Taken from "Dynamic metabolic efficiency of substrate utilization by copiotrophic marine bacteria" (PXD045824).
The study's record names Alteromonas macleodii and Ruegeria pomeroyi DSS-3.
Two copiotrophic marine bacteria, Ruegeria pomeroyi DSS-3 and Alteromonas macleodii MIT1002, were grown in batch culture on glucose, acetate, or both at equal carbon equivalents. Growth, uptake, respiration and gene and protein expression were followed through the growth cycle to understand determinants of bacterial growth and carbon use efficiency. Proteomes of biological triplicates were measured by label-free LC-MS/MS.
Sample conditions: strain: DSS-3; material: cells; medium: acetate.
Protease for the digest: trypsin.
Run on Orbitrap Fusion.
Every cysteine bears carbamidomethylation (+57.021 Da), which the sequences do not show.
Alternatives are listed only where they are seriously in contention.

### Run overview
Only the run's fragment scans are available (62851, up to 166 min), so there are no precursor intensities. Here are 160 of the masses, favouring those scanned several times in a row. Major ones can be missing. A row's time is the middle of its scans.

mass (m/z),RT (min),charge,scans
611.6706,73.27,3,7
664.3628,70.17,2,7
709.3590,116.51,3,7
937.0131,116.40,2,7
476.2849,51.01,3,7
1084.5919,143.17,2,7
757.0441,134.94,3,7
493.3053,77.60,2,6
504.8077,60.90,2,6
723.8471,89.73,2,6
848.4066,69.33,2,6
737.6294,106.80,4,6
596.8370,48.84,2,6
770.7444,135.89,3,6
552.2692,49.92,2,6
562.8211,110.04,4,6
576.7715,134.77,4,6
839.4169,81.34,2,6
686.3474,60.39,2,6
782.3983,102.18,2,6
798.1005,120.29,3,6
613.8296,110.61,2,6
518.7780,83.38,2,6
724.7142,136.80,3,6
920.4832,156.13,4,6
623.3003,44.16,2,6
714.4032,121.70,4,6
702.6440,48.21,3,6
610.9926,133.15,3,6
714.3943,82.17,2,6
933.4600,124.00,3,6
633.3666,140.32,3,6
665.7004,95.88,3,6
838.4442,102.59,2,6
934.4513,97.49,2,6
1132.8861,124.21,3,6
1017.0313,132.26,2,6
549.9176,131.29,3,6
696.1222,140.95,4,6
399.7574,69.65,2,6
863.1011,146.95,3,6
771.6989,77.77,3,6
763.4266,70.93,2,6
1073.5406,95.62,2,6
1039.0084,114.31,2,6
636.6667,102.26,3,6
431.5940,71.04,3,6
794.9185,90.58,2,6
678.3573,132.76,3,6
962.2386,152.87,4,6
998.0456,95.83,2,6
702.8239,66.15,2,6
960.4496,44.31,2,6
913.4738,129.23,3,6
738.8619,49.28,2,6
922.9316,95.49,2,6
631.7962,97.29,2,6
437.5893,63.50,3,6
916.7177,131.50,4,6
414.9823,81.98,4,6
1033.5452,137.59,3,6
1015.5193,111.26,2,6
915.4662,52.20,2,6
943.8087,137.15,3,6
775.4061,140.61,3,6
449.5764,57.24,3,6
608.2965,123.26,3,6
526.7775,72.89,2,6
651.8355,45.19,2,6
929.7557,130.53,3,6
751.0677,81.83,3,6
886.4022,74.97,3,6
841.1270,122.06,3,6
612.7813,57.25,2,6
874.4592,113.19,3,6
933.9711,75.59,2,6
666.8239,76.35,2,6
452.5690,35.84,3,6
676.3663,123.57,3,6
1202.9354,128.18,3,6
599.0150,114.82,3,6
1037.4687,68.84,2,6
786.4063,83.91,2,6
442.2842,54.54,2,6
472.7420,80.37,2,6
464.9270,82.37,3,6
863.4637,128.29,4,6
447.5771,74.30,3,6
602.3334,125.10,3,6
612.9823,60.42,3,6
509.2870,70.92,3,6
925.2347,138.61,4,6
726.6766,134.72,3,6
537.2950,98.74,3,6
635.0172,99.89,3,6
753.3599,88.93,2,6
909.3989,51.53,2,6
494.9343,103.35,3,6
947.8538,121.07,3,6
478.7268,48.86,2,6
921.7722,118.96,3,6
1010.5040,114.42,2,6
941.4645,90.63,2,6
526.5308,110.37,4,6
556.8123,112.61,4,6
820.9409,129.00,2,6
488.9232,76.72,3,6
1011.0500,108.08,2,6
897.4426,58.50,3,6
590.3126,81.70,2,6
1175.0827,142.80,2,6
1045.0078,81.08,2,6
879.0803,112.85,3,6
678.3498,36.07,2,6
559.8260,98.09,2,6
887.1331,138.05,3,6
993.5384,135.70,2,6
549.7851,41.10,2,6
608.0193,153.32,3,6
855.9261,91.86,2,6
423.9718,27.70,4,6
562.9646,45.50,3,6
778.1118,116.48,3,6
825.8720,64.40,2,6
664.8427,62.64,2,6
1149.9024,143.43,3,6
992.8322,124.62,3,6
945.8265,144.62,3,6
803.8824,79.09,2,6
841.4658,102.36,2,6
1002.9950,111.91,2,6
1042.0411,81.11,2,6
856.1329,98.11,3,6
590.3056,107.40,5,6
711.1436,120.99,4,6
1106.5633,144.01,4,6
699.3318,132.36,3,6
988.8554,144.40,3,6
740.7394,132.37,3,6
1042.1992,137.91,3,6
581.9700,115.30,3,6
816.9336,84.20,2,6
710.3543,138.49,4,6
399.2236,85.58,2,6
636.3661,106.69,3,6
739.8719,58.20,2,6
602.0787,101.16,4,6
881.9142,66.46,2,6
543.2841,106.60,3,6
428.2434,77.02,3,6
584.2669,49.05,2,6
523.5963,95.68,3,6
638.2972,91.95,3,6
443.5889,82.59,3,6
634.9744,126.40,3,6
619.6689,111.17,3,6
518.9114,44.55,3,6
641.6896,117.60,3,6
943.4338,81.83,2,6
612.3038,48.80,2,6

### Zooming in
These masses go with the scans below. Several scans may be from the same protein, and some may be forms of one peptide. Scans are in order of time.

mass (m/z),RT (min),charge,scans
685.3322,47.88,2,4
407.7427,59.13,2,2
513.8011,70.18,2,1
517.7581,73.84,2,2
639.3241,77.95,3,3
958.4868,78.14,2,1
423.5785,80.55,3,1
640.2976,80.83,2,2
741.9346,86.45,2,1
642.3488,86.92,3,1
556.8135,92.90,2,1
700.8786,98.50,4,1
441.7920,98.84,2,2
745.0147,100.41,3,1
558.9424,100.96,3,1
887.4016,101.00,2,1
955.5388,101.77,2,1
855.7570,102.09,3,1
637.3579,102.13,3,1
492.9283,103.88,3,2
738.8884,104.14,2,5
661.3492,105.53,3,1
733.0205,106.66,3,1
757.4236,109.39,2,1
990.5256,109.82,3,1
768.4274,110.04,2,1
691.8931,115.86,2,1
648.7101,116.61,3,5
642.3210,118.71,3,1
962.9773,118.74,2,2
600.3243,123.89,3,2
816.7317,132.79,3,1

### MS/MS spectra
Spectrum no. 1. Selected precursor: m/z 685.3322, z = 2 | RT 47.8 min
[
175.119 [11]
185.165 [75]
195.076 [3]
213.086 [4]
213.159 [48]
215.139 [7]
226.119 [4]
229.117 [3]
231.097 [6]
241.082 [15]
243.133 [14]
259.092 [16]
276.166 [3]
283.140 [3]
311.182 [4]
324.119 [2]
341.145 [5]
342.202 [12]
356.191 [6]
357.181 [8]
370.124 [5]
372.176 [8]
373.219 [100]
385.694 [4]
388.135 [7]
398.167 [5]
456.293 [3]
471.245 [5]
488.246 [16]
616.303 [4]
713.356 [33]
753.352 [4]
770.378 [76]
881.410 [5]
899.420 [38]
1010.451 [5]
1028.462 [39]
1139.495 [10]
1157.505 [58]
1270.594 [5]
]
Marked peaks: 175.119 = y1+ +R, 276.166 = y2+ +T, 373.219 = y3+ +P, 488.246 = y4+ +D, 616.303 = y5+ +Q, 713.356 = y6+ +P, 357.181 = y6++, 770.378 = y7+ +G, 385.694 = y7++, 899.420 = y8+ +E, 1028.462 = y9+ +E, 1157.505 = y10+ +E, 1270.594 = y11+ +L, 213.159 = b2+ +VL, 342.202 = b3+ +E, 471.245 = b4+ +E, 356.191 = y3-NH3+, 753.352 = y7-NH3+, 881.410 = y8-H2O+, 1010.451 = y9-H2O+, 1139.495 = y10-H2O+, 185.165 = a2+, 213.086 = int DP, 215.139 = int LE-CO, 226.119 = int PQ, 231.097 = int EE-CO, 241.082 = int EE-H2O, 243.133 = int LE, 259.092 = int EE, 283.140 = int GPQ, 341.145 = int PQD, 370.124 = int EEE-H2O, 372.176 = int LEE, 388.135 = int EEE, 398.167 = int GPQD
Top candidate: VLEEEGPQDPTR
Assignment confidence: 0.99
Alternative assignments: none found
Source protein: Transcriptional regulator, MarR family (SPO3689, Q5LM75)

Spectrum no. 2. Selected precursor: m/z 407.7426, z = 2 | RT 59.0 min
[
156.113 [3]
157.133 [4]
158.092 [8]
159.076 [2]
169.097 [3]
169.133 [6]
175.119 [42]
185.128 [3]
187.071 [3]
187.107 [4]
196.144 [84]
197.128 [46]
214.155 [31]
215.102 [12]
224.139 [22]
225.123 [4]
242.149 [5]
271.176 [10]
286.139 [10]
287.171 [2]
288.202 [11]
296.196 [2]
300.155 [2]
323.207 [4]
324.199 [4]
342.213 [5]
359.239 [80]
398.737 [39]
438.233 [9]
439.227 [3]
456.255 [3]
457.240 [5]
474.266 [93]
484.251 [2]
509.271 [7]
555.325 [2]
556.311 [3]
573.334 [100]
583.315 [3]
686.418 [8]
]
Marked peaks: 175.119 = y1+ +R, 288.202 = y2+ +L, 359.239 = y3+ +A, 474.266 = y4+ +D, 573.334 = y5+ +V, 287.171 = y5++, 686.418 = y6+ +I, 242.149 = b2+ +QI, 158.092 = y1-NH3+, 271.176 = y2-NH3+, 342.213 = y3-NH3+, 456.255 = y4-H2O+, 457.240 = y4-NH3+, 555.325 = y5-H2O+, 556.311 = y5-NH3+, 224.139 = b2-H2O+, 225.123 = b2-NH3+, 323.207 = b3-H2O+, 438.233 = b4-H2O+, 509.271 = b5-H2O+, 214.155 = a2+, 398.737 = precursor-H2O++, 157.133 = int AL-CO, 159.076 = int DA-CO, 185.128 = int AL, 187.071 = int DA, 187.107 = int VD-CO, 215.102 = int VD, 286.139 = int VDA, 300.155 = int DAL
Top candidate: QIVDALR
Assignment confidence: 0.98
Alternative assignments: none found
Source protein: 27 kDa outer membrane protein, putative (SPO2591, Q5LQA2)

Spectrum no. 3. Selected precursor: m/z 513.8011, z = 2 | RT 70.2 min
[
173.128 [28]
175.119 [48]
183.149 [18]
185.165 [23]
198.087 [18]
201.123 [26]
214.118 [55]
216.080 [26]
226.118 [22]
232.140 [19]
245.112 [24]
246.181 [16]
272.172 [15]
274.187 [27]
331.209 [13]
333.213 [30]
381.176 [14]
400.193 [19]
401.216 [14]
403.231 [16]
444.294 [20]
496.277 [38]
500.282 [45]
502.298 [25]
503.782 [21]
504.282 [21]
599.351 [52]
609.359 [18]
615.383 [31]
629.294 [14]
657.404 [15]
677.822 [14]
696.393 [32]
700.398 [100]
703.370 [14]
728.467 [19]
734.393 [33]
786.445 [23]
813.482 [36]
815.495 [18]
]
Marked peaks: 175.119 = y1+ +R, 403.231 = y3+ +VE, 502.298 = y4+ +V, 615.383 = y5+ +L, 728.467 = y6+ +I, 815.495 = y7+ +S
Top candidate: NPSILVVER
Assignment confidence: 0.90
Alternative assignments: none found
Source protein: DNA-binding protein, putative (SPOA0085, Q5LLE2)
Apparently also in the isolation window: QSLSIYSVK/2 at m/z 512.79, with 246.181 = y2+, 333.213 = y3+, 496.277 = y4+, 609.359 = y5+, 696.393 = y6+

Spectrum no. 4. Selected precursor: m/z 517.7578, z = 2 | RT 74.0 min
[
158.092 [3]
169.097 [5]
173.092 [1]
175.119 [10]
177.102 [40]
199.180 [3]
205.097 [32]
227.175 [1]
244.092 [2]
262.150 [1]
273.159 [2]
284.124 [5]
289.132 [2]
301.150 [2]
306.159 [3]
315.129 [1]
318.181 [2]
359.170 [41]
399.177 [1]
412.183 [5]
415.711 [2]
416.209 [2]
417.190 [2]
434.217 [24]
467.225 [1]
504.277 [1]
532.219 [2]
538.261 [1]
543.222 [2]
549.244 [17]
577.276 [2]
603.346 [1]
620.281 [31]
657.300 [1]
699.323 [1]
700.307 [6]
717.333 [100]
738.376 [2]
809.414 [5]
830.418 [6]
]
Marked peaks: 175.119 = y1+ +R, 306.159 = y2+ +M, 434.217 = y3+ +Q, 549.244 = y4+ +D, 620.281 = y5+ +A, 717.333 = y6+ +P, 359.170 = y6++, 830.418 = y7+ +L, 415.711 = y7++, 205.097 = b2+ +GF, 318.181 = b3+ +L, 158.092 = y1-NH3+, 289.132 = y2-NH3+, 416.209 = y3-H2O+, 417.190 = y3-NH3+, 532.219 = y4-NH3+, 699.323 = y6-H2O+, 700.307 = y6-NH3+, 177.102 = a2+, 169.097 = int PA, 244.092 = int DQ, 284.124 = int PAD, 315.129 = int ADQ, 412.183 = int PADQ, 543.222 = int PADQM
Top candidate: GFLPADQMR
Assignment confidence: 0.99
Alternative assignments: none found
Source protein: 27 kDa outer membrane protein, putative (SPO2591, Q5LQA2)

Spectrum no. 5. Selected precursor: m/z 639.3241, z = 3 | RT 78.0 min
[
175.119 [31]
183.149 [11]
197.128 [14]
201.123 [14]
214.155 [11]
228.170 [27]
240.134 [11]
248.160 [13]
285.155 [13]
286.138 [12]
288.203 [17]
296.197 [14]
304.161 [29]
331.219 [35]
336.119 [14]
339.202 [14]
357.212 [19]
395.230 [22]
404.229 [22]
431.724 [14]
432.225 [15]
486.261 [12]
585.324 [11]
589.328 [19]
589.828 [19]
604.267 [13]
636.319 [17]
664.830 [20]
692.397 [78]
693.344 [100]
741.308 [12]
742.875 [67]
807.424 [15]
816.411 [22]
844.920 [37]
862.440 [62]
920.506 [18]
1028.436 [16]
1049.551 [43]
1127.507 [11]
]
Marked peaks: 175.119 = y1+ +R, 331.219 = y2+ +R, 636.319 = y11++, 664.830 = y12++ +G, 693.344 = y13++ +G, 742.875 = y14++ +V, 816.411 = y15++ +F, 844.920 = y16++ +G, 285.155 = b4+, 432.225 = b5+ +F, 404.229 = a5+
Top candidate: GGLGFVGGPGETQIEADRR
Assignment confidence: 0.90
Alternative assignments: none found
Source protein: GTPase HflX (hflX, Q5LRP5)

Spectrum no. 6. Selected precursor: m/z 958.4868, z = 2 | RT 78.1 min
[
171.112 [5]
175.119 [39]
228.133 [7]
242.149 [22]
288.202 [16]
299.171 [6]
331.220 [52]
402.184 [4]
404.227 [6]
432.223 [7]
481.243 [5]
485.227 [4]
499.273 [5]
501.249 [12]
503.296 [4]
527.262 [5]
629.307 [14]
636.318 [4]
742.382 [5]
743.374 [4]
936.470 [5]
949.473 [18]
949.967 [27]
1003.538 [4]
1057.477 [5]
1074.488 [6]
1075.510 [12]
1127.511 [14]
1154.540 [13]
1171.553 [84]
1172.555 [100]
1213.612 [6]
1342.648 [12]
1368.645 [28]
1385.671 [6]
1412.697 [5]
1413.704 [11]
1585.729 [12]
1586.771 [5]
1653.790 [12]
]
The same neutral mass as scan 5, at another charge and at about the same time. Shared peaks include scan 5's b5+, y1+, y2+ and y11++.
Marked peaks: 175.119 = y1+ +R, 331.220 = y2+ +R, 636.318 = y11++, 1385.671 = y13+ +GG, 228.133 = b3+ +GGL, 432.223 = b5+ +GF, 742.382 = b9+, 1585.729 = b17+, 499.273 = y4-H2O+, 629.307 = y5-NH3+, 1368.645 = y13-NH3+, 404.227 = a5+, 949.473 = precursor-H2O++, 949.967 = precursor-NH3++
Top candidate: GGLGFVGGPGETQIEADRR
Assignment confidence: 0.90
Alternative assignments: none found
Source protein: GTPase HflX (hflX, Q5LRP5)

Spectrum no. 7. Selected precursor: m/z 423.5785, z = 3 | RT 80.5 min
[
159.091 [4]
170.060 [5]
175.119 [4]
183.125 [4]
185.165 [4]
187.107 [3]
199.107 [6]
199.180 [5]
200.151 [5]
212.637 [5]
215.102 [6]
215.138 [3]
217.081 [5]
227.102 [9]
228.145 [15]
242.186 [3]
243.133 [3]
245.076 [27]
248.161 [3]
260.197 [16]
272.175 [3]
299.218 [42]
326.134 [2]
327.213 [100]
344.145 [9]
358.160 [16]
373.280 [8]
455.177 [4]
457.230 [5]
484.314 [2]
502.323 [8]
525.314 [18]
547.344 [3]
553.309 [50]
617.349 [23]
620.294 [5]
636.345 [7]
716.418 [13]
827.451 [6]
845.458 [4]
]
Marked peaks: 260.197 = y2+ +LK, 373.280 = y3+ +L, 502.323 = y4+ +E, 617.349 = y5+ +D, 716.418 = y6+ +V, 845.458 = y7+ +E, 228.145 = b2+ +RA, 327.213 = b3+ +V, 212.637 = b4++ +P, 553.309 = b5+ +E, 242.186 = y2-H2O+, 484.314 = y4-H2O+, 827.451 = y7-H2O+, 200.151 = a2+, 299.218 = a3+, 525.314 = a5+, 187.107 = int VD-CO, 199.107 = int PE-CO, 215.102 = int VD, 215.138 = int EL-CO, 217.081 = int DE-CO, 227.102 = int PE, 243.133 = int EL, 245.076 = int DE, 326.134 = int EVD-H2O, 344.145 = int EVD, 358.160 = int DEL, 457.230 = int VDEL
Top candidate: RAVPEVDELLK
Assignment confidence: 0.99
Alternative assignments: none found
Source protein: 27 kDa outer membrane protein, putative (SPO2591, Q5LQA2)

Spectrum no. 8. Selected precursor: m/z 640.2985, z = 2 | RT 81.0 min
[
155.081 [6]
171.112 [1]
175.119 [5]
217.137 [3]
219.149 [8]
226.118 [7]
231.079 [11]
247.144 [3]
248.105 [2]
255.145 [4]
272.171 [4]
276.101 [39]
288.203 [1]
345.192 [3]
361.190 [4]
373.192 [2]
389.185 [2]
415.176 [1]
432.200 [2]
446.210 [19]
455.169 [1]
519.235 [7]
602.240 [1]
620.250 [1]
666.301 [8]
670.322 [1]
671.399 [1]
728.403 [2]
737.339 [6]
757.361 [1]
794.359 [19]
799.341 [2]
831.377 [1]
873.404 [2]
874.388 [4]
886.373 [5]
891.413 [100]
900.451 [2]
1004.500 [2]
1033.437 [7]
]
Marked peaks: 175.119 = y1+ +R, 272.171 = y2+ +P, 432.200 = y3+ +C, 519.235 = y4+ +S, 666.301 = y5+ +F, 737.339 = y6+ +A, 794.359 = y7+ +G, 891.413 = y8+ +P, 446.210 = y8++, 1004.500 = y9+ +I, 276.101 = b3+ +SGM, 389.185 = b4+ +I, 255.145 = y2-NH3+, 415.176 = y3-NH3+, 873.404 = y8-H2O+, 874.388 = y8-NH3+, 248.105 = a3+, 361.190 = a4+, 155.081 = int PG, 226.118 = int PGA, 620.250 = int PGAFSC
Top candidate: SGMIPGAFSCPR
Assignment confidence: 0.99
Alternative assignments: none found
Source protein: Rhodanese domain protein (SPO1432, Q5LTI2)

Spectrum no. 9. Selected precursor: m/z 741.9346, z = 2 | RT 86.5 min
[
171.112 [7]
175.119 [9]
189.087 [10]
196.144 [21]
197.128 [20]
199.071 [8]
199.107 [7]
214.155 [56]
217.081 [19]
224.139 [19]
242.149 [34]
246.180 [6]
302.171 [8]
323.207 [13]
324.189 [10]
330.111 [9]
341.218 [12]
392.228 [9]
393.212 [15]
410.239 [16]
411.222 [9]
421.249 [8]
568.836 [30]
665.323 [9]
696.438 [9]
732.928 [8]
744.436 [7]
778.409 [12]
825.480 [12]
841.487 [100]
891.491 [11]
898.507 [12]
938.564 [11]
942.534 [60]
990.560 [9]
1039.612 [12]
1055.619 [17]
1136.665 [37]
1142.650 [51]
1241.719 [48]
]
Marked peaks: 175.119 = y1+ +R, 744.436 = y7+, 841.487 = y8+ +P, 421.249 = y8++, 942.534 = y9+ +T, 1055.619 = y10+ +I, 1142.650 = y11+ +S, 1241.719 = y12+ +V, 242.149 = b2+ +QI, 341.218 = b3+ +V, 224.139 = b2-H2O+, 323.207 = b3-H2O+, 324.189 = b3-NH3+, 410.239 = b4-H2O+, 411.222 = b4-NH3+, 214.155 = a2+, 732.928 = precursor-H2O++, 171.112 = int TP-CO, 199.107 = int TP, 302.171 = int SIT
Top candidate: QIVSITPGGTQIIR
Assignment confidence: 0.99
Alternative assignments: none found
Source protein: Transcriptional regulator, MarR family (SPO3689, Q5LM75)
Apparently also in the isolation window: DTMPTLESHILVK/2 at m/z 742.39, with 217.081 = b2+, 246.180 = y2+, 696.438 = y6+, 825.480 = y7+, 938.564 = y8+, 1039.612 = y9+, 1136.665 = y10+

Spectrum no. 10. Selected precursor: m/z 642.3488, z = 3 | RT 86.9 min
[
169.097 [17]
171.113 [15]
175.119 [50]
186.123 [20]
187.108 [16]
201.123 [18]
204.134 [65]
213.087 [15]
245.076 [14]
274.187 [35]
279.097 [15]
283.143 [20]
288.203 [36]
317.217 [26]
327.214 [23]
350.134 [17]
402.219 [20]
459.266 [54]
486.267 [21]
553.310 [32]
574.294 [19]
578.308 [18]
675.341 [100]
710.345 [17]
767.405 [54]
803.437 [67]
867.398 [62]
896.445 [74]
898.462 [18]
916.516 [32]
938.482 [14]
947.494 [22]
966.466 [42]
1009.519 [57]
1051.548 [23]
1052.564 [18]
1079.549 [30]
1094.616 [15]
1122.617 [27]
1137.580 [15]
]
Compared with scan 7, this peptide measures about 656.31 Da heavier. Recurring here: that scan's b3+ and b5+. Moved by the same mass: scan 7's y2+ to 916.516 (y8+ here).
Marked peaks: 175.119 = y1+ +R, 288.203 = y2+ +I, 459.266 = y4+ +GN, 574.294 = y5+ +D, 675.341 = y6+ +T, 803.437 = y7+ +K, 402.219 = y7++, 916.516 = y8+ +L, 327.214 = b3+ +RAV, 553.310 = b5+ +PE, 767.405 = b7+ +VD, 896.445 = b8+ +E, 1009.519 = b9+ +L, 1122.617 = b10+ +L, 1094.616 = a10+, 171.113 = int AV, 245.076 = int DE
Top candidate: RAVPEVDELLKTDGNIR
Assignment confidence: 0.90
Alternative assignments: none found
Source protein: 27 kDa outer membrane protein, putative (SPO2591, Q5LQA2)

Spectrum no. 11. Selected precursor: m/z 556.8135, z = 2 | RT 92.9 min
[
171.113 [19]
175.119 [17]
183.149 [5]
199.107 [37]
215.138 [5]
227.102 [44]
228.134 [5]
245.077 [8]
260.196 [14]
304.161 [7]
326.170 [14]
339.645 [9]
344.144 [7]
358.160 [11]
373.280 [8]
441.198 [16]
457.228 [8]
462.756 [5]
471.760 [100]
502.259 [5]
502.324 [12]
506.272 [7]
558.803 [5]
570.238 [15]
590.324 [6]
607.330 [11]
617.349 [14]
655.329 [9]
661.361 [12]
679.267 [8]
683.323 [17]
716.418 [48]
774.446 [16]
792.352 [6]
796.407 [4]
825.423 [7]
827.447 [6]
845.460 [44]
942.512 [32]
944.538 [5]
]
Compared with scan 7, this peptide measures about 156.10 Da lighter. Recurring here: scan 7's y2+, y3+, y4+, y5+, y6+ and y7+. Moved by the same mass: that scan's b3+ to 171.113 (b2+ here).
Marked peaks: 260.196 = y2+ +LK, 373.280 = y3+ +L, 502.324 = y4+ +E, 617.349 = y5+ +D, 716.418 = y6+ +V, 845.460 = y7+ +E, 942.512 = y8+ +P, 471.760 = y8++, 171.113 = b2+ +AV, 827.447 = y7-H2O+, 462.756 = y8-H2O++, 199.107 = int PE-CO, 227.102 = int PE, 245.077 = int DE, 326.170 = int VPE, 344.144 = int EVD, 358.160 = int DEL, 441.198 = int PEVD, 457.228 = int VDEL, 570.238 = int PEVDE, 683.323 = int PEVDEL
Top candidate: AVPEVDELLK
Assignment confidence: 0.99
Alternative assignments: none found
Source protein: 27 kDa outer membrane protein, putative (SPO2591, Q5LQA2)

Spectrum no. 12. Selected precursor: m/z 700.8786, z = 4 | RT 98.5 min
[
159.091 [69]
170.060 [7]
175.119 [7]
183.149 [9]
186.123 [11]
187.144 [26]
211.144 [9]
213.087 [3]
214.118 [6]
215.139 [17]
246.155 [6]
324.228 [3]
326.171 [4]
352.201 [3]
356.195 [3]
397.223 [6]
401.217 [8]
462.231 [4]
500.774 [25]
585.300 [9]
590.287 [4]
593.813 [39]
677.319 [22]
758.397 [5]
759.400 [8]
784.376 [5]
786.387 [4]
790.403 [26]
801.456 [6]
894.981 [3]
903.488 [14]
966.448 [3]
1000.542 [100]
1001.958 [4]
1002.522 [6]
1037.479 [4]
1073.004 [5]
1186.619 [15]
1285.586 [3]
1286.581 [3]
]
Marked peaks: -
Top candidate: unassigned

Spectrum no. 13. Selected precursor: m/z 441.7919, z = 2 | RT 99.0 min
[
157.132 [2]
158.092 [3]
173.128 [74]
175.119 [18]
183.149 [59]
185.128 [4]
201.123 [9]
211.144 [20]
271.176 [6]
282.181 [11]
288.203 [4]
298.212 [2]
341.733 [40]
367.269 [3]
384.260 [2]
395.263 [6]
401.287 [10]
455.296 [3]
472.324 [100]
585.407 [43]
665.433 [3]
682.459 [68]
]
Marked peaks: 175.119 = y1+ +R, 288.203 = y2+ +L, 401.287 = y3+ +L, 472.324 = y4+ +A, 585.407 = y5+ +I, 682.459 = y6+ +P, 341.733 = y6++, 201.123 = b2+ +SL, 158.092 = y1-NH3+, 271.176 = y2-NH3+, 384.260 = y3-NH3+, 455.296 = y4-NH3+, 665.433 = y6-NH3+, 173.128 = a2+, 157.132 = int IA-CO, 183.149 = int LP-CO, 185.128 = int IA, 211.144 = int LP, 282.181 = int PIA, 298.212 = int IAL, 395.263 = int LPIA
Top candidate: SLPIALLR
Assignment confidence: 0.99
Alternative assignments: none found
Source protein: Transcriptional regulator, MarR family (SPO3689, Q5LM75)

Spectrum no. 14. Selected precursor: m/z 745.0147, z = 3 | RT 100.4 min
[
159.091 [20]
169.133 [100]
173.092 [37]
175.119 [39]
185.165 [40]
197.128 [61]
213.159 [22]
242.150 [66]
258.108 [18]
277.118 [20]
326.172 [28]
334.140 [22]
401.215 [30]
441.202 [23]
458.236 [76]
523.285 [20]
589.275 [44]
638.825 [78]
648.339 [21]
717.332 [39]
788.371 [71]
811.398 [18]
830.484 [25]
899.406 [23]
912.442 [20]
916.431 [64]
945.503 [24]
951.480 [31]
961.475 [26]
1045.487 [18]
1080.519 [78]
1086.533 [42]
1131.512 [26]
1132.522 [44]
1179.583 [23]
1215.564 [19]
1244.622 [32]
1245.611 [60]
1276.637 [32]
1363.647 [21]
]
Marked peaks: 175.119 = y1+ +R, 401.215 = y3+ +PE, 458.236 = y4+ +G, 589.275 = y5+ +M, 717.332 = y6+ +Q, 788.371 = y7+ +A, 916.431 = y8+ +Q, 1086.533 = y10+ +GI, 1215.564 = y11+ +E, 441.202 = y4-NH3+, 899.406 = y8-NH3+, 334.140 = int FEG
Top candidate: DNQGASQAVFEGIQAQMGPER
Assignment confidence: 0.90
Alternative assignments: none found
Source protein: Transcriptional regulator, MarR family (SPO3689, Q5LM75)
Apparently also in the isolation window: VLPVEDAEISAFAK/2 at m/z 744.90, with 213.159 = b2+, 523.285 = y5+, 951.480 = y9+, 1080.519 = y10+, 1179.583 = y11+, 1276.637 = y12+

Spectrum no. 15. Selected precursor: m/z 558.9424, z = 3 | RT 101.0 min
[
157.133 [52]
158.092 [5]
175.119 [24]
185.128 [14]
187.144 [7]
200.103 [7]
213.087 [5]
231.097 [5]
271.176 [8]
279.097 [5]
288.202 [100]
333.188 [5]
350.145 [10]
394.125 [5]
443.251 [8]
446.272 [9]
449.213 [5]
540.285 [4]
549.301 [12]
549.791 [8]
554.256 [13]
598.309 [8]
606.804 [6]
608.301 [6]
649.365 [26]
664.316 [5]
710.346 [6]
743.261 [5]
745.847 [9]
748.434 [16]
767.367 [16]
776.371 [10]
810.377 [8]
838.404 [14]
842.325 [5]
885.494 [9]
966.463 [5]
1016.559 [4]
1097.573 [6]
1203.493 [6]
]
Marked peaks: 175.119 = y1+ +R, 288.202 = y2+ +L, 649.365 = y5+ +FVD, 748.434 = y6+ +V, 885.494 = y7+ +H, 443.251 = y7++, 1097.573 = y9+ +PD, 606.804 = y10++ +D, 664.316 = y11++ +D, 745.847 = y12++ +Y, 185.128 = b2+ +AL, 158.092 = y1-NH3+, 271.176 = y2-NH3+, 540.285 = y9-H2O++, 157.133 = a2+, 213.087 = int DP, 279.097 = int YD, 350.145 = int PDH, 394.125 = int YDD, 449.213 = int PDHV
Top candidate: ALYDDPDHVFVDLR
Assignment confidence: 0.99
Alternative assignments: none found
Source protein: Rhodanese domain protein (SPO1432, Q5LTI2)
Apparently also in the isolation window: AGAVADILQAGGVTYDR/3 at m/z 559.62, with 200.103 = b3+, 554.256 = y4+, 710.346 = y6+, 767.367 = y7+, 838.404 = y8+, 966.463 = y9+

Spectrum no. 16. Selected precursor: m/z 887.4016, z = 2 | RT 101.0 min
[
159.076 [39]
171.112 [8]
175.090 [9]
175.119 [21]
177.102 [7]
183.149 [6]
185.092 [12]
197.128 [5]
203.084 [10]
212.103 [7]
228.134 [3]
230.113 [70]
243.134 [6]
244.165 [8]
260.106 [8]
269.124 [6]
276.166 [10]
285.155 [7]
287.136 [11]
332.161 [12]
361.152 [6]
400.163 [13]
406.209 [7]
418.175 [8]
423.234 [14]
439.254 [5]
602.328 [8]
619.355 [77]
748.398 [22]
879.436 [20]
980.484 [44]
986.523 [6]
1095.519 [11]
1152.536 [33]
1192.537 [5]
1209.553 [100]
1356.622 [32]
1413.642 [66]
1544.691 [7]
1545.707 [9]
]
Marked peaks: 175.119 = y1+ +R, 276.166 = y2+ +T, 423.234 = y3+ +F, 619.355 = y5+ +PV, 748.398 = y6+ +E, 879.436 = y7+ +M, 980.484 = y8+ +T, 1095.519 = y9+ +D, 1152.536 = y10+ +G, 1209.553 = y11+ +G, 1356.622 = y12+ +F, 1413.642 = y13+ +G, 1544.691 = y14+ +M, 159.076 = b2+ +SA, 230.113 = b3+ +A, 361.152 = b4+ +M, 418.175 = b5+ +G, 406.209 = y3-NH3+, 602.328 = y5-NH3+, 1192.537 = y11-NH3+, 212.103 = b3-H2O+, 400.163 = b5-H2O+, 175.090 = int AM-CO, 197.128 = int PV, 203.084 = int AM, 260.106 = int AMG, 1545.707 = y14+ M+1
Top candidate: SAAMGFGGDTMEPVFTR
Assignment confidence: 0.99
Alternative assignments: none found
Source protein: Uncharacterized protein (SPO1883, Q5LS85)

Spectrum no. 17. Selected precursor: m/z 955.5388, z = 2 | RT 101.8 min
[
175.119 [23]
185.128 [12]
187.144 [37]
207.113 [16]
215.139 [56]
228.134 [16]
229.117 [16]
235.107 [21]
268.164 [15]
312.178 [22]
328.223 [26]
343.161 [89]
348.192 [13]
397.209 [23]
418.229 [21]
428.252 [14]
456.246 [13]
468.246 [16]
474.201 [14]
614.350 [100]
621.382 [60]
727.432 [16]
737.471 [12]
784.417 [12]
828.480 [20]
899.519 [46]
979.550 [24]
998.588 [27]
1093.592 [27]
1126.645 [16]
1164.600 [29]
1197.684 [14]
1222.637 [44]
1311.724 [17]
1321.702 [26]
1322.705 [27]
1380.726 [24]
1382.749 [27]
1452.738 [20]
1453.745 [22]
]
Marked peaks: 418.229 = y4+, 614.350 = y6+ +PV, 727.432 = y7+ +L, 828.480 = y8+ +T, 899.519 = y9+ +A, 998.588 = y10+ +V, 1126.645 = y11+ +Q, 1197.684 = y12+ +A, 1311.724 = y13+ +N, 215.139 = b2+ +TL, 328.223 = b3+ +L, 784.417 = b8+, 187.144 = a2+, 185.128 = int LA, 268.164 = int PVA, 397.209 = int PVAE, 468.246 = int PVAEA
Top candidate: TLLAEANAQVATLPVAEAK
Assignment confidence: 0.90
Alternative assignments: none found
Source protein: Rhodanese domain protein (SPO1432, Q5LTI2)
Apparently also in the isolation window: LNDIMVENGGMIPLVHR/2 at m/z 954.49, with 175.119 = y1+, 228.134 = b2+, 312.178 = y2+, 343.161 = b3+, 456.246 = b4+, 621.382 = y5+, 979.550 = y9+, 1093.592 = y10+, 1222.637 = y11+, 1321.702 = y12+, 1452.738 = y13+

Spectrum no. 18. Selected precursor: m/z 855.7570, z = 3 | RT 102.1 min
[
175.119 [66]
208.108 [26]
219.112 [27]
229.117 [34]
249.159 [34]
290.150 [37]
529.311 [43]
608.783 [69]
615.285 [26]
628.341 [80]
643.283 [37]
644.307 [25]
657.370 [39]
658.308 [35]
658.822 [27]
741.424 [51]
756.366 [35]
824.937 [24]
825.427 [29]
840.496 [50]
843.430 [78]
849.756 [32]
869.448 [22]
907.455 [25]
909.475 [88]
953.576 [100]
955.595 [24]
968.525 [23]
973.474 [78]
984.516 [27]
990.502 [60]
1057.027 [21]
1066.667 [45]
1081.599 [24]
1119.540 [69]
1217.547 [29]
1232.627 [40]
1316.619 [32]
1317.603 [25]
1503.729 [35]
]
Marked peaks: 175.119 = y1+ +R, 529.311 = y5+, 657.370 = y6+ +Q, 843.430 = y8+ +GE, 990.502 = y9+ +F, 1232.627 = y11+ +IE, 1503.729 = y14+ +GDV, 1119.540 = b11+, 825.427 = y8-H2O+, 973.474 = y9-NH3+, 208.108 = b2-H2O+, 907.455 = b9-H2O+, 1217.547 = b12-NH3+, 608.783 = b12-H2O++, 1316.619 = b13-NH3+, 658.308 = b13-H2O++, 849.756 = precursor-H2O+++, 229.117 = int VE
Top candidate: QPVEAADLTHGDVIEFGEQGPLSR
Assignment confidence: 0.90
Alternative assignments: none found
Source protein: Uncharacterized protein (SPO1883, Q5LS85)
Apparently also in the isolation window: YINDHLLVIPNIER/2 at m/z 854.97, with 628.341 = y5+, 643.283 = b5+, 741.424 = y6+, 756.366 = b6+, 840.496 = y7+, 869.448 = b7+, 953.576 = y8+, 968.525 = b8+, 1066.667 = y9+, 1081.599 = b9+

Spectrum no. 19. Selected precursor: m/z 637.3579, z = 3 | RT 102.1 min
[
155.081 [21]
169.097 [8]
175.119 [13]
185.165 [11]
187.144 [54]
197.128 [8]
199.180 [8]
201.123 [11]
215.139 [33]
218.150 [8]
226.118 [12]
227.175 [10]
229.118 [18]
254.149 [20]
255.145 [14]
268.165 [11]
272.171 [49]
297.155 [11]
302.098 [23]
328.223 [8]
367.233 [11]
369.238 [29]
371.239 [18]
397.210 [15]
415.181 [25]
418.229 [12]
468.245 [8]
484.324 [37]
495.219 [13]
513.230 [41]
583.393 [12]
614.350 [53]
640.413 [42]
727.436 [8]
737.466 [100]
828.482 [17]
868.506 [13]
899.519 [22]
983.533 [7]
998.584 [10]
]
The same neutral mass as scan 17, at another charge and at about the same time. The peaks in common include scan 17's b2+, b3+, y4+, y6+, y7+, y8+, y9+ and y10+.
Marked peaks: 218.150 = y2+ +AK, 418.229 = y4+ +AE, 614.350 = y6+ +PV, 727.436 = y7+ +L, 828.482 = y8+ +T, 899.519 = y9+ +A, 998.584 = y10+ +V, 215.139 = b2+ +TL, 328.223 = b3+ +L, 201.123 = y2-NH3+, 197.128 = b2-H2O+, 187.144 = a2+, 268.165 = int PVA, 397.210 = int PVAE, 468.245 = int PVAEA
Top candidate: TLLAEANAQVATLPVAEAK
Assignment confidence: 0.99
Alternative assignments: none found
Source protein: Rhodanese domain protein (SPO1432, Q5LTI2)
Apparently also in the isolation window: IDADLPAGATDMPGVIVPR/3 at m/z 636.67, with 175.119 = y1+, 229.118 = b2+, 272.171 = y2+, 371.239 = y3+, 415.181 = b4+, 484.324 = y4+, 583.393 = y5+, 640.413 = y6+, 737.466 = y7+, 868.506 = y8+, 983.533 = y9+

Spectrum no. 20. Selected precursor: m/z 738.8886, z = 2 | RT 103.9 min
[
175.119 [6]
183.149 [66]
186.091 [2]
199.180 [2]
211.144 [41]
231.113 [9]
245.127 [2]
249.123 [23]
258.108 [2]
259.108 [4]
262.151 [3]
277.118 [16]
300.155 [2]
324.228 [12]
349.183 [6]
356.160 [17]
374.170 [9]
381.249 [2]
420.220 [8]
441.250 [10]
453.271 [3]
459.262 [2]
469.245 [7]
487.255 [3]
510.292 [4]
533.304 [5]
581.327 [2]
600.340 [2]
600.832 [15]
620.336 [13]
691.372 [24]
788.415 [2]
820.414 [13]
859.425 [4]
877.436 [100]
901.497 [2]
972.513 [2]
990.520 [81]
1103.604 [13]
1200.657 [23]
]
Marked peaks: 175.119 = y1+ +R, 262.151 = y2+ +S, 349.183 = y3+ +S, 420.220 = y4+ +A, 533.304 = y5+ +L, 620.336 = y6+ +S, 691.372 = y7+ +A, 820.414 = y8+ +E, 877.436 = y9+ +G, 990.520 = y10+ +L, 1103.604 = y11+ +I, 1200.657 = y12+ +P, 600.832 = y12++, 277.118 = b2+ +EF, 374.170 = b3+ +P, 487.255 = b4+ +I, 600.340 = b5+ +L, 245.127 = y2-NH3+, 859.425 = y9-H2O+, 972.513 = y10-H2O+, 259.108 = b2-H2O+, 356.160 = b3-H2O+, 469.245 = b4-H2O+, 249.123 = a2+, 459.262 = a4+, 183.149 = int PI-CO, 211.144 = int PI, 258.108 = int GEA, 300.155 = int LGE, 324.228 = int PIL, 381.249 = int PILG, 510.292 = int PILGE, 581.327 = int PILGEA
Top candidate: EFPILGEASLASSR
Assignment confidence: 0.99
Alternative assignments: none found
Source protein: 27 kDa outer membrane protein, putative (SPO2591, Q5LQA2)

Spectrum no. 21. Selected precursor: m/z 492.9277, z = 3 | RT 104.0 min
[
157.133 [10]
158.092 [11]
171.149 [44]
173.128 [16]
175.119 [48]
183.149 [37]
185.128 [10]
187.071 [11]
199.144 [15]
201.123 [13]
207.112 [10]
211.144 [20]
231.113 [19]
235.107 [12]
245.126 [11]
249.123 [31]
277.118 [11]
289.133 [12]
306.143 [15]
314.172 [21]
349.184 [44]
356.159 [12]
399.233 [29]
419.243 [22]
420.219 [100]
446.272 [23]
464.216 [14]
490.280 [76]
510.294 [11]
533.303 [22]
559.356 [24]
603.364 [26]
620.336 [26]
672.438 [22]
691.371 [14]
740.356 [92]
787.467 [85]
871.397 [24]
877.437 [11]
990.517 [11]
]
Same neutral mass as scan 20, at another charge and at about the same time. Recurring here: scan 20's y1+, y3+, y4+, y5+, y6+, y7+, y9+ and y10+.
Marked peaks: 175.119 = y1+ +R, 349.184 = y3+ +SS, 420.219 = y4+ +A, 533.303 = y5+ +L, 620.336 = y6+ +S, 691.371 = y7+ +A, 877.437 = y9+ +GE, 990.517 = y10+ +L, 277.118 = b2+ +EF, 158.092 = y1-NH3+, 245.126 = y2-NH3+, 356.159 = b3-H2O+, 249.123 = a2+, 510.294 = int PILGE
Top candidate: EFPILGEASLASSR
Assignment confidence: 0.99
Alternative assignments: none found
Source protein: 27 kDa outer membrane protein, putative (SPO2591, Q5LQA2)
Apparently also in the isolation window: RIEPEDMIALMR/3 at m/z 491.92, with 399.233 = b3+, 419.243 = y3+, 490.280 = y4+, 603.364 = y5+, 740.356 = b6+, 871.397 = b7+

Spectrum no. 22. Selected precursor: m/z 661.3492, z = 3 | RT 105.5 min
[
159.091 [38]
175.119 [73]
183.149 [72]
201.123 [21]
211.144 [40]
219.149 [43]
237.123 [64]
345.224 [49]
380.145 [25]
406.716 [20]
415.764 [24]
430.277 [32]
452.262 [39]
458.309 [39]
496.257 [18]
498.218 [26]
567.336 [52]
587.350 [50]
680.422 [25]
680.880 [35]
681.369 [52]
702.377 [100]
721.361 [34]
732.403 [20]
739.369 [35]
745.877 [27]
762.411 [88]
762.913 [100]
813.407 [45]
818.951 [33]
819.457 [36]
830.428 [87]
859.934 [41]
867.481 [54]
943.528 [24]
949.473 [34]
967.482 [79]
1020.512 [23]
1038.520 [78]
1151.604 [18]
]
Marked peaks: 175.119 = y1+ +R, 345.224 = y3+ +GI, 458.309 = y4+ +I, 587.350 = y5+ +E, 702.377 = y6+ +D, 830.428 = y7+ +Q, 943.528 = y8+ +L, 739.369 = b7+, 967.482 = b9+ +LD, 1038.520 = b10+ +A, 1151.604 = b11+ +L, 813.407 = y7-NH3+, 406.716 = y7-H2O++, 452.262 = b4-H2O+, 721.361 = b7-H2O+, 949.473 = b9-H2O+, 1020.512 = b10-H2O+, 498.218 = int PGDLD
Top candidate: EAIRPGDLDALQDEIGIR at M+1
Assignment confidence: 0.99
Alternative assignments: none found
Source protein: Uncharacterized protein (SPO1883, Q5LS85)

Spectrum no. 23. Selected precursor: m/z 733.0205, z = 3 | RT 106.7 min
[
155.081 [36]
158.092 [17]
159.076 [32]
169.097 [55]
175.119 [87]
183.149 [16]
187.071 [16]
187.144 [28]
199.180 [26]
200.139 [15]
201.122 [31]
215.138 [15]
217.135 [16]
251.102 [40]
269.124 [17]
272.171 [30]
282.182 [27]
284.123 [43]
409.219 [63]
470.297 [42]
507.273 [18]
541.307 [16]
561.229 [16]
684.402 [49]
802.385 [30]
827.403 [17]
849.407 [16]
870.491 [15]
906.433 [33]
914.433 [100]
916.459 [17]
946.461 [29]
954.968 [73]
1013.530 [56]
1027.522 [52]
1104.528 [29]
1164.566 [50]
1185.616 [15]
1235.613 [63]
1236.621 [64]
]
Marked peaks: -
Top candidate: unknown
Seems to contain ions of: ASQPGEYNIAHLSGVFDYAR/3 at m/z 732.35, with 159.076 = b2+, 175.119 = y1+, 409.219 = y3+, 827.403 = y7+, 914.433 = y8+, 1027.522 = y9+, 1235.613 = y11+

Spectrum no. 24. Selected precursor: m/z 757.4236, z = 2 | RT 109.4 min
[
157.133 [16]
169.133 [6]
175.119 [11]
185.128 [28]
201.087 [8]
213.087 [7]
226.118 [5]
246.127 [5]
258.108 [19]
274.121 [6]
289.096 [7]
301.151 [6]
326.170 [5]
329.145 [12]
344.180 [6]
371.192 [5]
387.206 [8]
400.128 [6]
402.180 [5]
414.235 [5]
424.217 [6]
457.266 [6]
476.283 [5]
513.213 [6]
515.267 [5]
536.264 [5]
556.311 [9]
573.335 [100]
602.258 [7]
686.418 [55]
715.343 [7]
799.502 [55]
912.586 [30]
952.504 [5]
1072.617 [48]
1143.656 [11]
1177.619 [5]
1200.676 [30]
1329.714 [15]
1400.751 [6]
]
Marked peaks: 175.119 = y1+ +R, 476.283 = y4+ +SLT, 573.335 = y5+ +P, 686.418 = y6+ +L, 799.502 = y7+ +L, 912.586 = y8+ +L, 1072.617 = y9+ +C, 1143.656 = y10+ +A, 1200.676 = y11+ +G, 1329.714 = y12+ +E, 1400.751 = y13+ +A, 185.128 = b2+ +IA, 371.192 = b4+ +EG, 602.258 = b6+ +AC, 715.343 = b7+ +L, 556.311 = y5-NH3+, 424.217 = b5-H2O+, 157.133 = a2+, 201.087 = int AE, 246.127 = int CL-CO, 258.108 = int AEG, 274.121 = int CL, 289.096 = int GAC, 329.145 = int AEGA, 387.206 = int CLL, 402.180 = int GACL
Top candidate: IAEGACLLLPSLTR
Assignment confidence: 0.99
Alternative assignments: none found
Source protein: Transcriptional regulator, MarR family (SPO3689, Q5LM75)

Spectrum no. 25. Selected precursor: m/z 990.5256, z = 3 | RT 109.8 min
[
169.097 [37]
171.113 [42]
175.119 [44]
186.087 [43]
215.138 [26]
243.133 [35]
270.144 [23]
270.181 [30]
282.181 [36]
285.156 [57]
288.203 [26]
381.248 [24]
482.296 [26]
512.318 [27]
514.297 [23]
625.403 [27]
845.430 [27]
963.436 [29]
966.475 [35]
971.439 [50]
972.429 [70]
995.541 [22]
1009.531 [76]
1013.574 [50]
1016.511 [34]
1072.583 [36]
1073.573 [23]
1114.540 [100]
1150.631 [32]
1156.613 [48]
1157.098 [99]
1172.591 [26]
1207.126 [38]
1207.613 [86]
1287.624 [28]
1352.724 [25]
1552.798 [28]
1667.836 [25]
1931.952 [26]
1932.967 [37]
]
Marked peaks: 175.119 = y1+ +R, 288.203 = y2+ +L, 1013.574 = y11+, 1150.631 = y12+ +H, 1352.724 = y14+ +TT, 1552.798 = y16+ +AE, 1667.836 = y17+ +D, 1931.952 = y19+ +TY, 966.475 = y19++, 1207.126 = y24++, 171.113 = b2+ +GI, 270.181 = b3+ +V, 270.144 = int TPA, 282.181 = int PAL, 285.156 = int VGQ, 381.248 = int PALV, 482.296 = int PALVT, 1932.967 = y19+ M+1
Top candidate: GIVGQVTPALVTYDAETTHGGSGGPVLTLR at M+3
Assignment confidence: 0.90
Alternative assignments: none found
Source protein: Uncharacterized protein (SPO1883, Q5LS85)

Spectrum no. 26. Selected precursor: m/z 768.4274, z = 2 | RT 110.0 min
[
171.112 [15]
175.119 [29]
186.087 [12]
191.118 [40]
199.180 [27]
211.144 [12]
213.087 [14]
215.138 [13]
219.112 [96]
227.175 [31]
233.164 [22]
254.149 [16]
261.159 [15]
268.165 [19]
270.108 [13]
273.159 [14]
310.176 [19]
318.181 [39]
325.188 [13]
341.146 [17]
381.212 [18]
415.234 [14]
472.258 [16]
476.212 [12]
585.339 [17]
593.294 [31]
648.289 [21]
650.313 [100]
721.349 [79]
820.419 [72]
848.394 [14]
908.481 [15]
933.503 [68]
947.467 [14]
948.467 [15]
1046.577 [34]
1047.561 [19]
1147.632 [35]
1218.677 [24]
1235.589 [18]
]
Marked peaks: 310.176 = y2+ +YK, 381.212 = y3+ +A, 593.294 = y5+ +PD, 650.313 = y6+ +G, 721.349 = y7+ +A, 820.419 = y8+ +V, 933.503 = y9+ +I, 1046.577 = y10+ +L, 1147.632 = y11+ +T, 1218.677 = y12+ +A, 219.112 = b2+ +FA, 318.181 = b3+ +V, 472.258 = b5-H2O+, 585.339 = b6-H2O+, 191.118 = a2+, 171.112 = int AV, 199.180 = int LI-CO, 213.087 = int PD, 215.138 = int TL, 227.175 = int LI, 270.108 = int GPD, 325.188 = int VAGP, 341.146 = int AGPD
Top candidate: FAVATLIVAGPDAYK
Assignment confidence: 0.99
Alternative assignments: none found
Source protein: 27 kDa outer membrane protein, putative (SPO2591, Q5LQA2)

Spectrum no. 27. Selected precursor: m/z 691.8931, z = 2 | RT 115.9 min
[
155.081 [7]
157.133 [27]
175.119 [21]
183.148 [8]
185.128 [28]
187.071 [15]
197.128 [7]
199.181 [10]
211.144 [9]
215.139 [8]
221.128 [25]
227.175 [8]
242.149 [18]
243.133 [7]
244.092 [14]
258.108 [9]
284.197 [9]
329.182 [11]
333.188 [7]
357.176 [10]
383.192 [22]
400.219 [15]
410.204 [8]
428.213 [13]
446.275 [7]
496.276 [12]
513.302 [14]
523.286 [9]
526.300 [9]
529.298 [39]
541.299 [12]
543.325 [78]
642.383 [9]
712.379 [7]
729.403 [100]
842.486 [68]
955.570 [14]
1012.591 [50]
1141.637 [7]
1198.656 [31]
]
Marked peaks: 175.119 = y1+ +R, 333.188 = y3+ +AS, 446.275 = y4+ +L, 543.325 = y5+ +P, 729.403 = y6+ +W, 842.486 = y7+ +I, 955.570 = y8+ +L, 1012.591 = y9+ +G, 1141.637 = y10+ +E, 1198.656 = y11+ +G, 185.128 = b2+ +LA, 242.149 = b3+ +G, 428.213 = b5+ +EG, 541.299 = b6+ +L, 526.300 = y5-NH3+, 712.379 = y6-NH3+, 410.204 = b5-H2O+, 523.286 = b6-H2O+, 157.133 = a2+, 400.219 = a5+, 513.302 = a6+, 183.148 = int PL-CO, 187.071 = int GE, 199.181 = int LI-CO, 211.144 = int PL, 227.175 = int LI, 244.092 = int GEG, 258.108 = int AGE, 284.197 = int GLI, 357.176 = int GEGL
Top candidate: LAGEGLIWPLASR
Assignment confidence: 0.99
Alternative assignments: none found
Source protein: Uncharacterized protein (SPO1883, Q5LS85)

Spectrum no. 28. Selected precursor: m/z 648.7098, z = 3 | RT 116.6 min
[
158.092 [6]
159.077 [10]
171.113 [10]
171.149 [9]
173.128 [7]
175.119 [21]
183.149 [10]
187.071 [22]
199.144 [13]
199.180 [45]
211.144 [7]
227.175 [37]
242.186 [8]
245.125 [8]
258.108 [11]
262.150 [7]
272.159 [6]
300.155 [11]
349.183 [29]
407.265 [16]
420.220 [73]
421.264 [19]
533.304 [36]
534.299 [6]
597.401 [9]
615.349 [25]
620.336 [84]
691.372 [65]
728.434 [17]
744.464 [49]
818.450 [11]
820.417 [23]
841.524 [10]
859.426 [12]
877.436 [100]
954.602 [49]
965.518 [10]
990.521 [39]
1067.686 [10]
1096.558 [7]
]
Relative to scan 20, the neutral mass is about 467.34 Da heavier. The peaks in common include scan 20's y3+, y4+, y5+, y6+, y7+, y8+, y9+ and y10+. Moved by the same mass: scan 20's b2+ to 744.464 (b6+ here), b3+ to 841.524 (b7+ here), b4+ to 954.602 (b8+ here), b5+ to 1067.686 (b9+ here).
Marked peaks: 175.119 = y1+ +R, 262.150 = y2+ +S, 349.183 = y3+ +S, 420.220 = y4+ +A, 533.304 = y5+ +L, 620.336 = y6+ +S, 691.372 = y7+ +A, 820.417 = y8+ +E, 877.436 = y9+ +G, 990.521 = y10+ +L, 227.175 = b2+ +LI, 597.401 = b5+ +IKE, 744.464 = b6+ +F, 841.524 = b7+ +P, 421.264 = b7++, 954.602 = b8+ +I, 1067.686 = b9+ +L, 158.092 = y1-NH3+, 245.125 = y2-NH3+, 859.426 = y9-H2O+, 199.180 = a2+, 159.077 = int AS, 171.113 = int LG, 183.149 = int PI-CO, 187.071 = int GE, 211.144 = int PI, 242.186 = int IK, 258.108 = int GEA, 272.159 = int ASL, 300.155 = int LGE
Top candidate: LIIKEFPILGEASLASSR
Assignment confidence: 0.99
Alternative assignments: none found
Source protein: 27 kDa outer membrane protein, putative (SPO2591, Q5LQA2)

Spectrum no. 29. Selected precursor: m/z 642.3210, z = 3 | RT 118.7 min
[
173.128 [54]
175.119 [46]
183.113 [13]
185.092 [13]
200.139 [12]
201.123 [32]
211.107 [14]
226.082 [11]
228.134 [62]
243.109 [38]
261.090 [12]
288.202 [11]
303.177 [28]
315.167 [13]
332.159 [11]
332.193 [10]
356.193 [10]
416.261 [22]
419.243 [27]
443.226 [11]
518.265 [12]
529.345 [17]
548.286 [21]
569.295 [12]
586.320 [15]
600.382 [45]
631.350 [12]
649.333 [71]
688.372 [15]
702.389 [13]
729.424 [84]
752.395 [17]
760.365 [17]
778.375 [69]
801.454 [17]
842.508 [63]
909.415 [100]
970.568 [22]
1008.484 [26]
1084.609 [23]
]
Marked peaks: 175.119 = y1+ +R, 288.202 = y2+ +L, 419.243 = y3+ +M, 548.286 = y4+ +E, 649.333 = y5+ +T, 778.375 = y6+ +E, 909.415 = y7+ +M, 1008.484 = y8+ +V, 228.134 = b2+ +LN, 586.320 = b6+, 760.365 = y6-H2O+, 211.107 = b2-NH3+, 569.295 = b6-NH3+, 752.395 = b8-H2O+, 200.139 = a2+, 185.092 = int PS, 261.090 = int ME, 332.159 = int PSF
Top candidate: LNISGTPSFVMETEMLR
Assignment confidence: 0.99
Alternative assignments: none found
Source protein: 27 kDa outer membrane protein, putative (SPO2591, Q5LQA2)
Apparently also in the isolation window: SLNQLEALLGAR/2 at m/z 642.87, with 201.123 = b2+, 303.177 = y3+, 315.167 = b3+, 416.261 = y4+, 443.226 = b4+, 529.345 = y5+, 600.382 = y6+, 729.424 = y7+, 842.508 = y8+, 970.568 = y9+, 1084.609 = y10+

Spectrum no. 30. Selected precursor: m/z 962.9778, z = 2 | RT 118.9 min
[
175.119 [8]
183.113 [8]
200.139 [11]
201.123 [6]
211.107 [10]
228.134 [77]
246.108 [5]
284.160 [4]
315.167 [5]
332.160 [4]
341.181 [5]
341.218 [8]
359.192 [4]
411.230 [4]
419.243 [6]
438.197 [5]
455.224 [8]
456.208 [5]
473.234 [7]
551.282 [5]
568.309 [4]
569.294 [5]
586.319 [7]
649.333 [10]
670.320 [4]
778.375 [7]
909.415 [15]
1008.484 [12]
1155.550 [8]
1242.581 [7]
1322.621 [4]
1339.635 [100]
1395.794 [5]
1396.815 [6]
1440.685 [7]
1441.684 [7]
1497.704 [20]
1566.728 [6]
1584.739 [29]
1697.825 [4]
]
Same neutral mass as scan 29, in a different charge state and at about the same time. The peaks in common include scan 29's b2+, b6+, y1+, y3+, y5+, y6+, y7+ and y8+.
Marked peaks: 175.119 = y1+ +R, 419.243 = y3+ +ML, 649.333 = y5+ +TE, 778.375 = y6+ +E, 909.415 = y7+ +M, 1008.484 = y8+ +V, 1155.550 = y9+ +F, 1242.581 = y10+ +S, 1339.635 = y11+ +P, 670.320 = y11++, 1440.685 = y12+ +T, 1497.704 = y13+ +G, 1584.739 = y14+ +S, 1697.825 = y15+ +I, 228.134 = b2+ +LN, 341.218 = b3+ +I, 586.319 = b6+ +SGT, 1322.621 = y11-NH3+, 1566.728 = y14-H2O+, 211.107 = b2-NH3+, 568.309 = b6-H2O+, 569.294 = b6-NH3+, 200.139 = a2+, 183.113 = int IS-H2O, 201.123 = int IS, 246.108 = int SGT, 315.167 = int NIS, 332.160 = int PSF, 359.192 = int ISGT, 1441.684 = y12+ M+1
Top candidate: LNISGTPSFVMETEMLR
Assignment confidence: 0.99
Alternative assignments: none found
Source protein: 27 kDa outer membrane protein, putative (SPO2591, Q5LQA2)

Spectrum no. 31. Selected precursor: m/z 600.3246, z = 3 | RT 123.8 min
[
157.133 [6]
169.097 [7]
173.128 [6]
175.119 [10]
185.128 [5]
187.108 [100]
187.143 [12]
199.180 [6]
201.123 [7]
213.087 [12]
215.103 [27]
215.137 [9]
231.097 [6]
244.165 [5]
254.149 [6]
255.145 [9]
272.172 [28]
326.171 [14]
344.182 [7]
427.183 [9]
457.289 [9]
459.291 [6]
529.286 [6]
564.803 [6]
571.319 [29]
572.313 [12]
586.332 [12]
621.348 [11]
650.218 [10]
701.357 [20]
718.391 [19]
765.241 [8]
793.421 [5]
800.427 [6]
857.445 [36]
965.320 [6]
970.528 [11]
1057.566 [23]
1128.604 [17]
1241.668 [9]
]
Marked peaks: 244.165 = y2+ +PK, 457.289 = y4+ +GR, 586.332 = y5+ +E, 701.357 = y6+ +D, 800.427 = y7+ +V, 857.445 = y8+ +G, 970.528 = y9+ +L, 1057.566 = y10+ +S, 529.286 = y10++, 1128.604 = y11+ +A, 564.803 = y11++, 621.348 = y12++ +L, 215.103 = b2+ +DV, 427.183 = b4-H2O+, 187.108 = a2+, 157.133 = int LA-CO, 173.128 = int SL-CO, 185.128 = int LA, 187.143 = int TI-CO, 201.123 = int SL, 213.087 = int ET-H2O, 215.137 = int TI, 231.097 = int ET, 326.171 = int ETI-H2O, 344.182 = int ETI
Top candidate: DVETILASLGVDEGRPK
Assignment confidence: 0.99
Alternative assignments: none found
Source protein: GTPase HflX (hflX, Q5LRP5)

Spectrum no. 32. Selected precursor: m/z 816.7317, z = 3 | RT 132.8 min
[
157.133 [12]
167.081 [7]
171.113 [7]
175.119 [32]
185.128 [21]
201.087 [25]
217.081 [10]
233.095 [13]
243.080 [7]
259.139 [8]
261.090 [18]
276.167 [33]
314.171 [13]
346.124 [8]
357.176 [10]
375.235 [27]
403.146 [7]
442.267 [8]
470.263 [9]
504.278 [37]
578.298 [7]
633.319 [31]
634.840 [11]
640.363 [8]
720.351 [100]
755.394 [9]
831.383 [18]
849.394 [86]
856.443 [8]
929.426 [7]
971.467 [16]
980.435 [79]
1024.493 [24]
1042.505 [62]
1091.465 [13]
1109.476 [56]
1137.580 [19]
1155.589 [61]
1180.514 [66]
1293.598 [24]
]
Marked peaks: 175.119 = y1+ +R, 276.167 = y2+ +T, 375.235 = y3+ +V, 504.278 = y4+ +E, 633.319 = y5+ +E, 720.351 = y6+ +S, 849.394 = y7+ +E, 980.435 = y8+ +M, 1109.476 = y9+ +E, 1180.514 = y10+ +A, 1293.598 = y11+ +L, 171.113 = b2+ +IG, 357.176 = b4+ +EG, 470.263 = b5+ +L, 640.363 = b7+ +GL, 755.394 = b8+ +D, 856.443 = b9+ +T, 971.467 = b10+ +D, 1042.505 = b11+ +A, 1155.589 = b12+ +I, 259.139 = y2-NH3+, 831.383 = y7-H2O+, 1091.465 = y9-H2O+, 1024.493 = b11-H2O+, 1137.580 = b12-H2O+, 442.267 = a5+, 157.133 = int AI-CO, 185.128 = int AI, 201.087 = int AE, 217.081 = int DT, 233.095 = int EM-CO, 243.080 = int EM-H2O, 261.090 = int EM, 314.171 = int LAE, 346.124 = int ESE, 403.146 = int DTDA
Top candidate: IGEGLGLDTDAILAEMESEEVTR
Assignment confidence: 0.99
Alternative assignments: none found
Source protein: 27 kDa outer membrane protein, putative (SPO2591, Q5LQA2)

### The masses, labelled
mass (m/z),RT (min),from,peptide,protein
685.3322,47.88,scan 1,VLEEEGPQDPTR,"Transcriptional regulator, MarR family (Q5LM75)"
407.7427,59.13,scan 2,QIVDALR,"27 kDa outer membrane protein, putative (Q5LQA2)"
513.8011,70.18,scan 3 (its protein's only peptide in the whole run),NPSILVVER,"DNA-binding protein, putative (Q5LLE2) (rests on one peptide)"
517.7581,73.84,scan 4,GFLPADQMR,"27 kDa outer membrane protein, putative (Q5LQA2)"
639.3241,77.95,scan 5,GGLGFVGGPGETQIEADRR,hflX
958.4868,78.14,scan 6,GGLGFVGGPGETQIEADRR,hflX
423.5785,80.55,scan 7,RAVPEVDELLK,"27 kDa outer membrane protein, putative (Q5LQA2)"
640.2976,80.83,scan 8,SGMIPGAFSCPR,Rhodanese domain protein (Q5LTI2)
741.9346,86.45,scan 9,QIVSITPGGTQIIR,"Transcriptional regulator, MarR family (Q5LM75)"
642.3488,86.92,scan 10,RAVPEVDELLKTDGNIR,"27 kDa outer membrane protein, putative (Q5LQA2)"
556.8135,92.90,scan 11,AVPEVDELLK,"27 kDa outer membrane protein, putative (Q5LQA2)"
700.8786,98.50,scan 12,unassigned,-
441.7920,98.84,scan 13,SLPIALLR,"Transcriptional regulator, MarR family (Q5LM75)"
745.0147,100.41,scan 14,DNQGASQAVFEGIQAQMGPER,"Transcriptional regulator, MarR family (Q5LM75)"
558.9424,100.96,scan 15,ALYDDPDHVFVDLR,Rhodanese domain protein (Q5LTI2)
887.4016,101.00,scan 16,SAAMGFGGDTMEPVFTR,Uncharacterized protein (Q5LS85)
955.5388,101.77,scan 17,TLLAEANAQVATLPVAEAK,Rhodanese domain protein (Q5LTI2)
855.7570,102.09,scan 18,QPVEAADLTHGDVIEFGEQGPLSR,Uncharacterized protein (Q5LS85)
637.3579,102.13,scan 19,TLLAEANAQVATLPVAEAK,Rhodanese domain protein (Q5LTI2)
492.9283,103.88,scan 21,EFPILGEASLASSR,"27 kDa outer membrane protein, putative (Q5LQA2)"
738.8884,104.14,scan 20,EFPILGEASLASSR,"27 kDa outer membrane protein, putative (Q5LQA2)"
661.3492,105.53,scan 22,EAIRPGDLDALQDEIGIR at M+1,Uncharacterized protein (Q5LS85)
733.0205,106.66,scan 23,unassigned,-
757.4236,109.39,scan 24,IAEGACLLLPSLTR,"Transcriptional regulator, MarR family (Q5LM75)"
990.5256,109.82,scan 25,GIVGQVTPALVTYDAETTHGGSGGPVLTLR at M+3,Uncharacterized protein (Q5LS85)
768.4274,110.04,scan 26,FAVATLIVAGPDAYK,"27 kDa outer membrane protein, putative (Q5LQA2)"
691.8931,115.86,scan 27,LAGEGLIWPLASR,Uncharacterized protein (Q5LS85)
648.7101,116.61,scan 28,LIIKEFPILGEASLASSR,"27 kDa outer membrane protein, putative (Q5LQA2)"
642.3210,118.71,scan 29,LNISGTPSFVMETEMLR,"27 kDa outer membrane protein, putative (Q5LQA2)"
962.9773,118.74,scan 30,LNISGTPSFVMETEMLR,"27 kDa outer membrane protein, putative (Q5LQA2)"
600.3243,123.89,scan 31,DVETILASLGVDEGRPK,hflX
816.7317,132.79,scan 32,IGEGLGLDTDAILAEMESEEVTR,"27 kDa outer membrane protein, putative (Q5LQA2)"

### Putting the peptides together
- Scans 1, 9, 13, 14 and 24: 5 peptides of Transcriptional regulator, MarR family (SPO3689, Q5LM75). These scans cover residues 28-35, 63-88 and 111-145 of its 162 residues.
- Scans 2, 4, 7, 10, 11, 20, 21, 26, 28, 29, 30 and 32: 10 peptides of 27 kDa outer membrane protein, putative (SPO2591, Q5LQA2). These scans cover residues 112-161, 182-204 and 216-248 of its 252 residues.
- Scans 5, 6 and 31: 2 peptides of GTPase HflX (hflX, Q5LRP5). These scans cover residues 153-171 and 303-319 of its 424 residues.
- Scans 8, 15, 17 and 19: 3 peptides of Rhodanese domain protein (SPO1432, Q5LTI2). These scans cover residues 11-43 and 51-62 of its 132 residues.
- Scans 16, 18, 22, 25 and 27: 5 peptides of Uncharacterized protein (SPO1883, Q5LS85). These scans cover residues 82-105, 209-226, 332-348 and 440-482 of its 517 residues.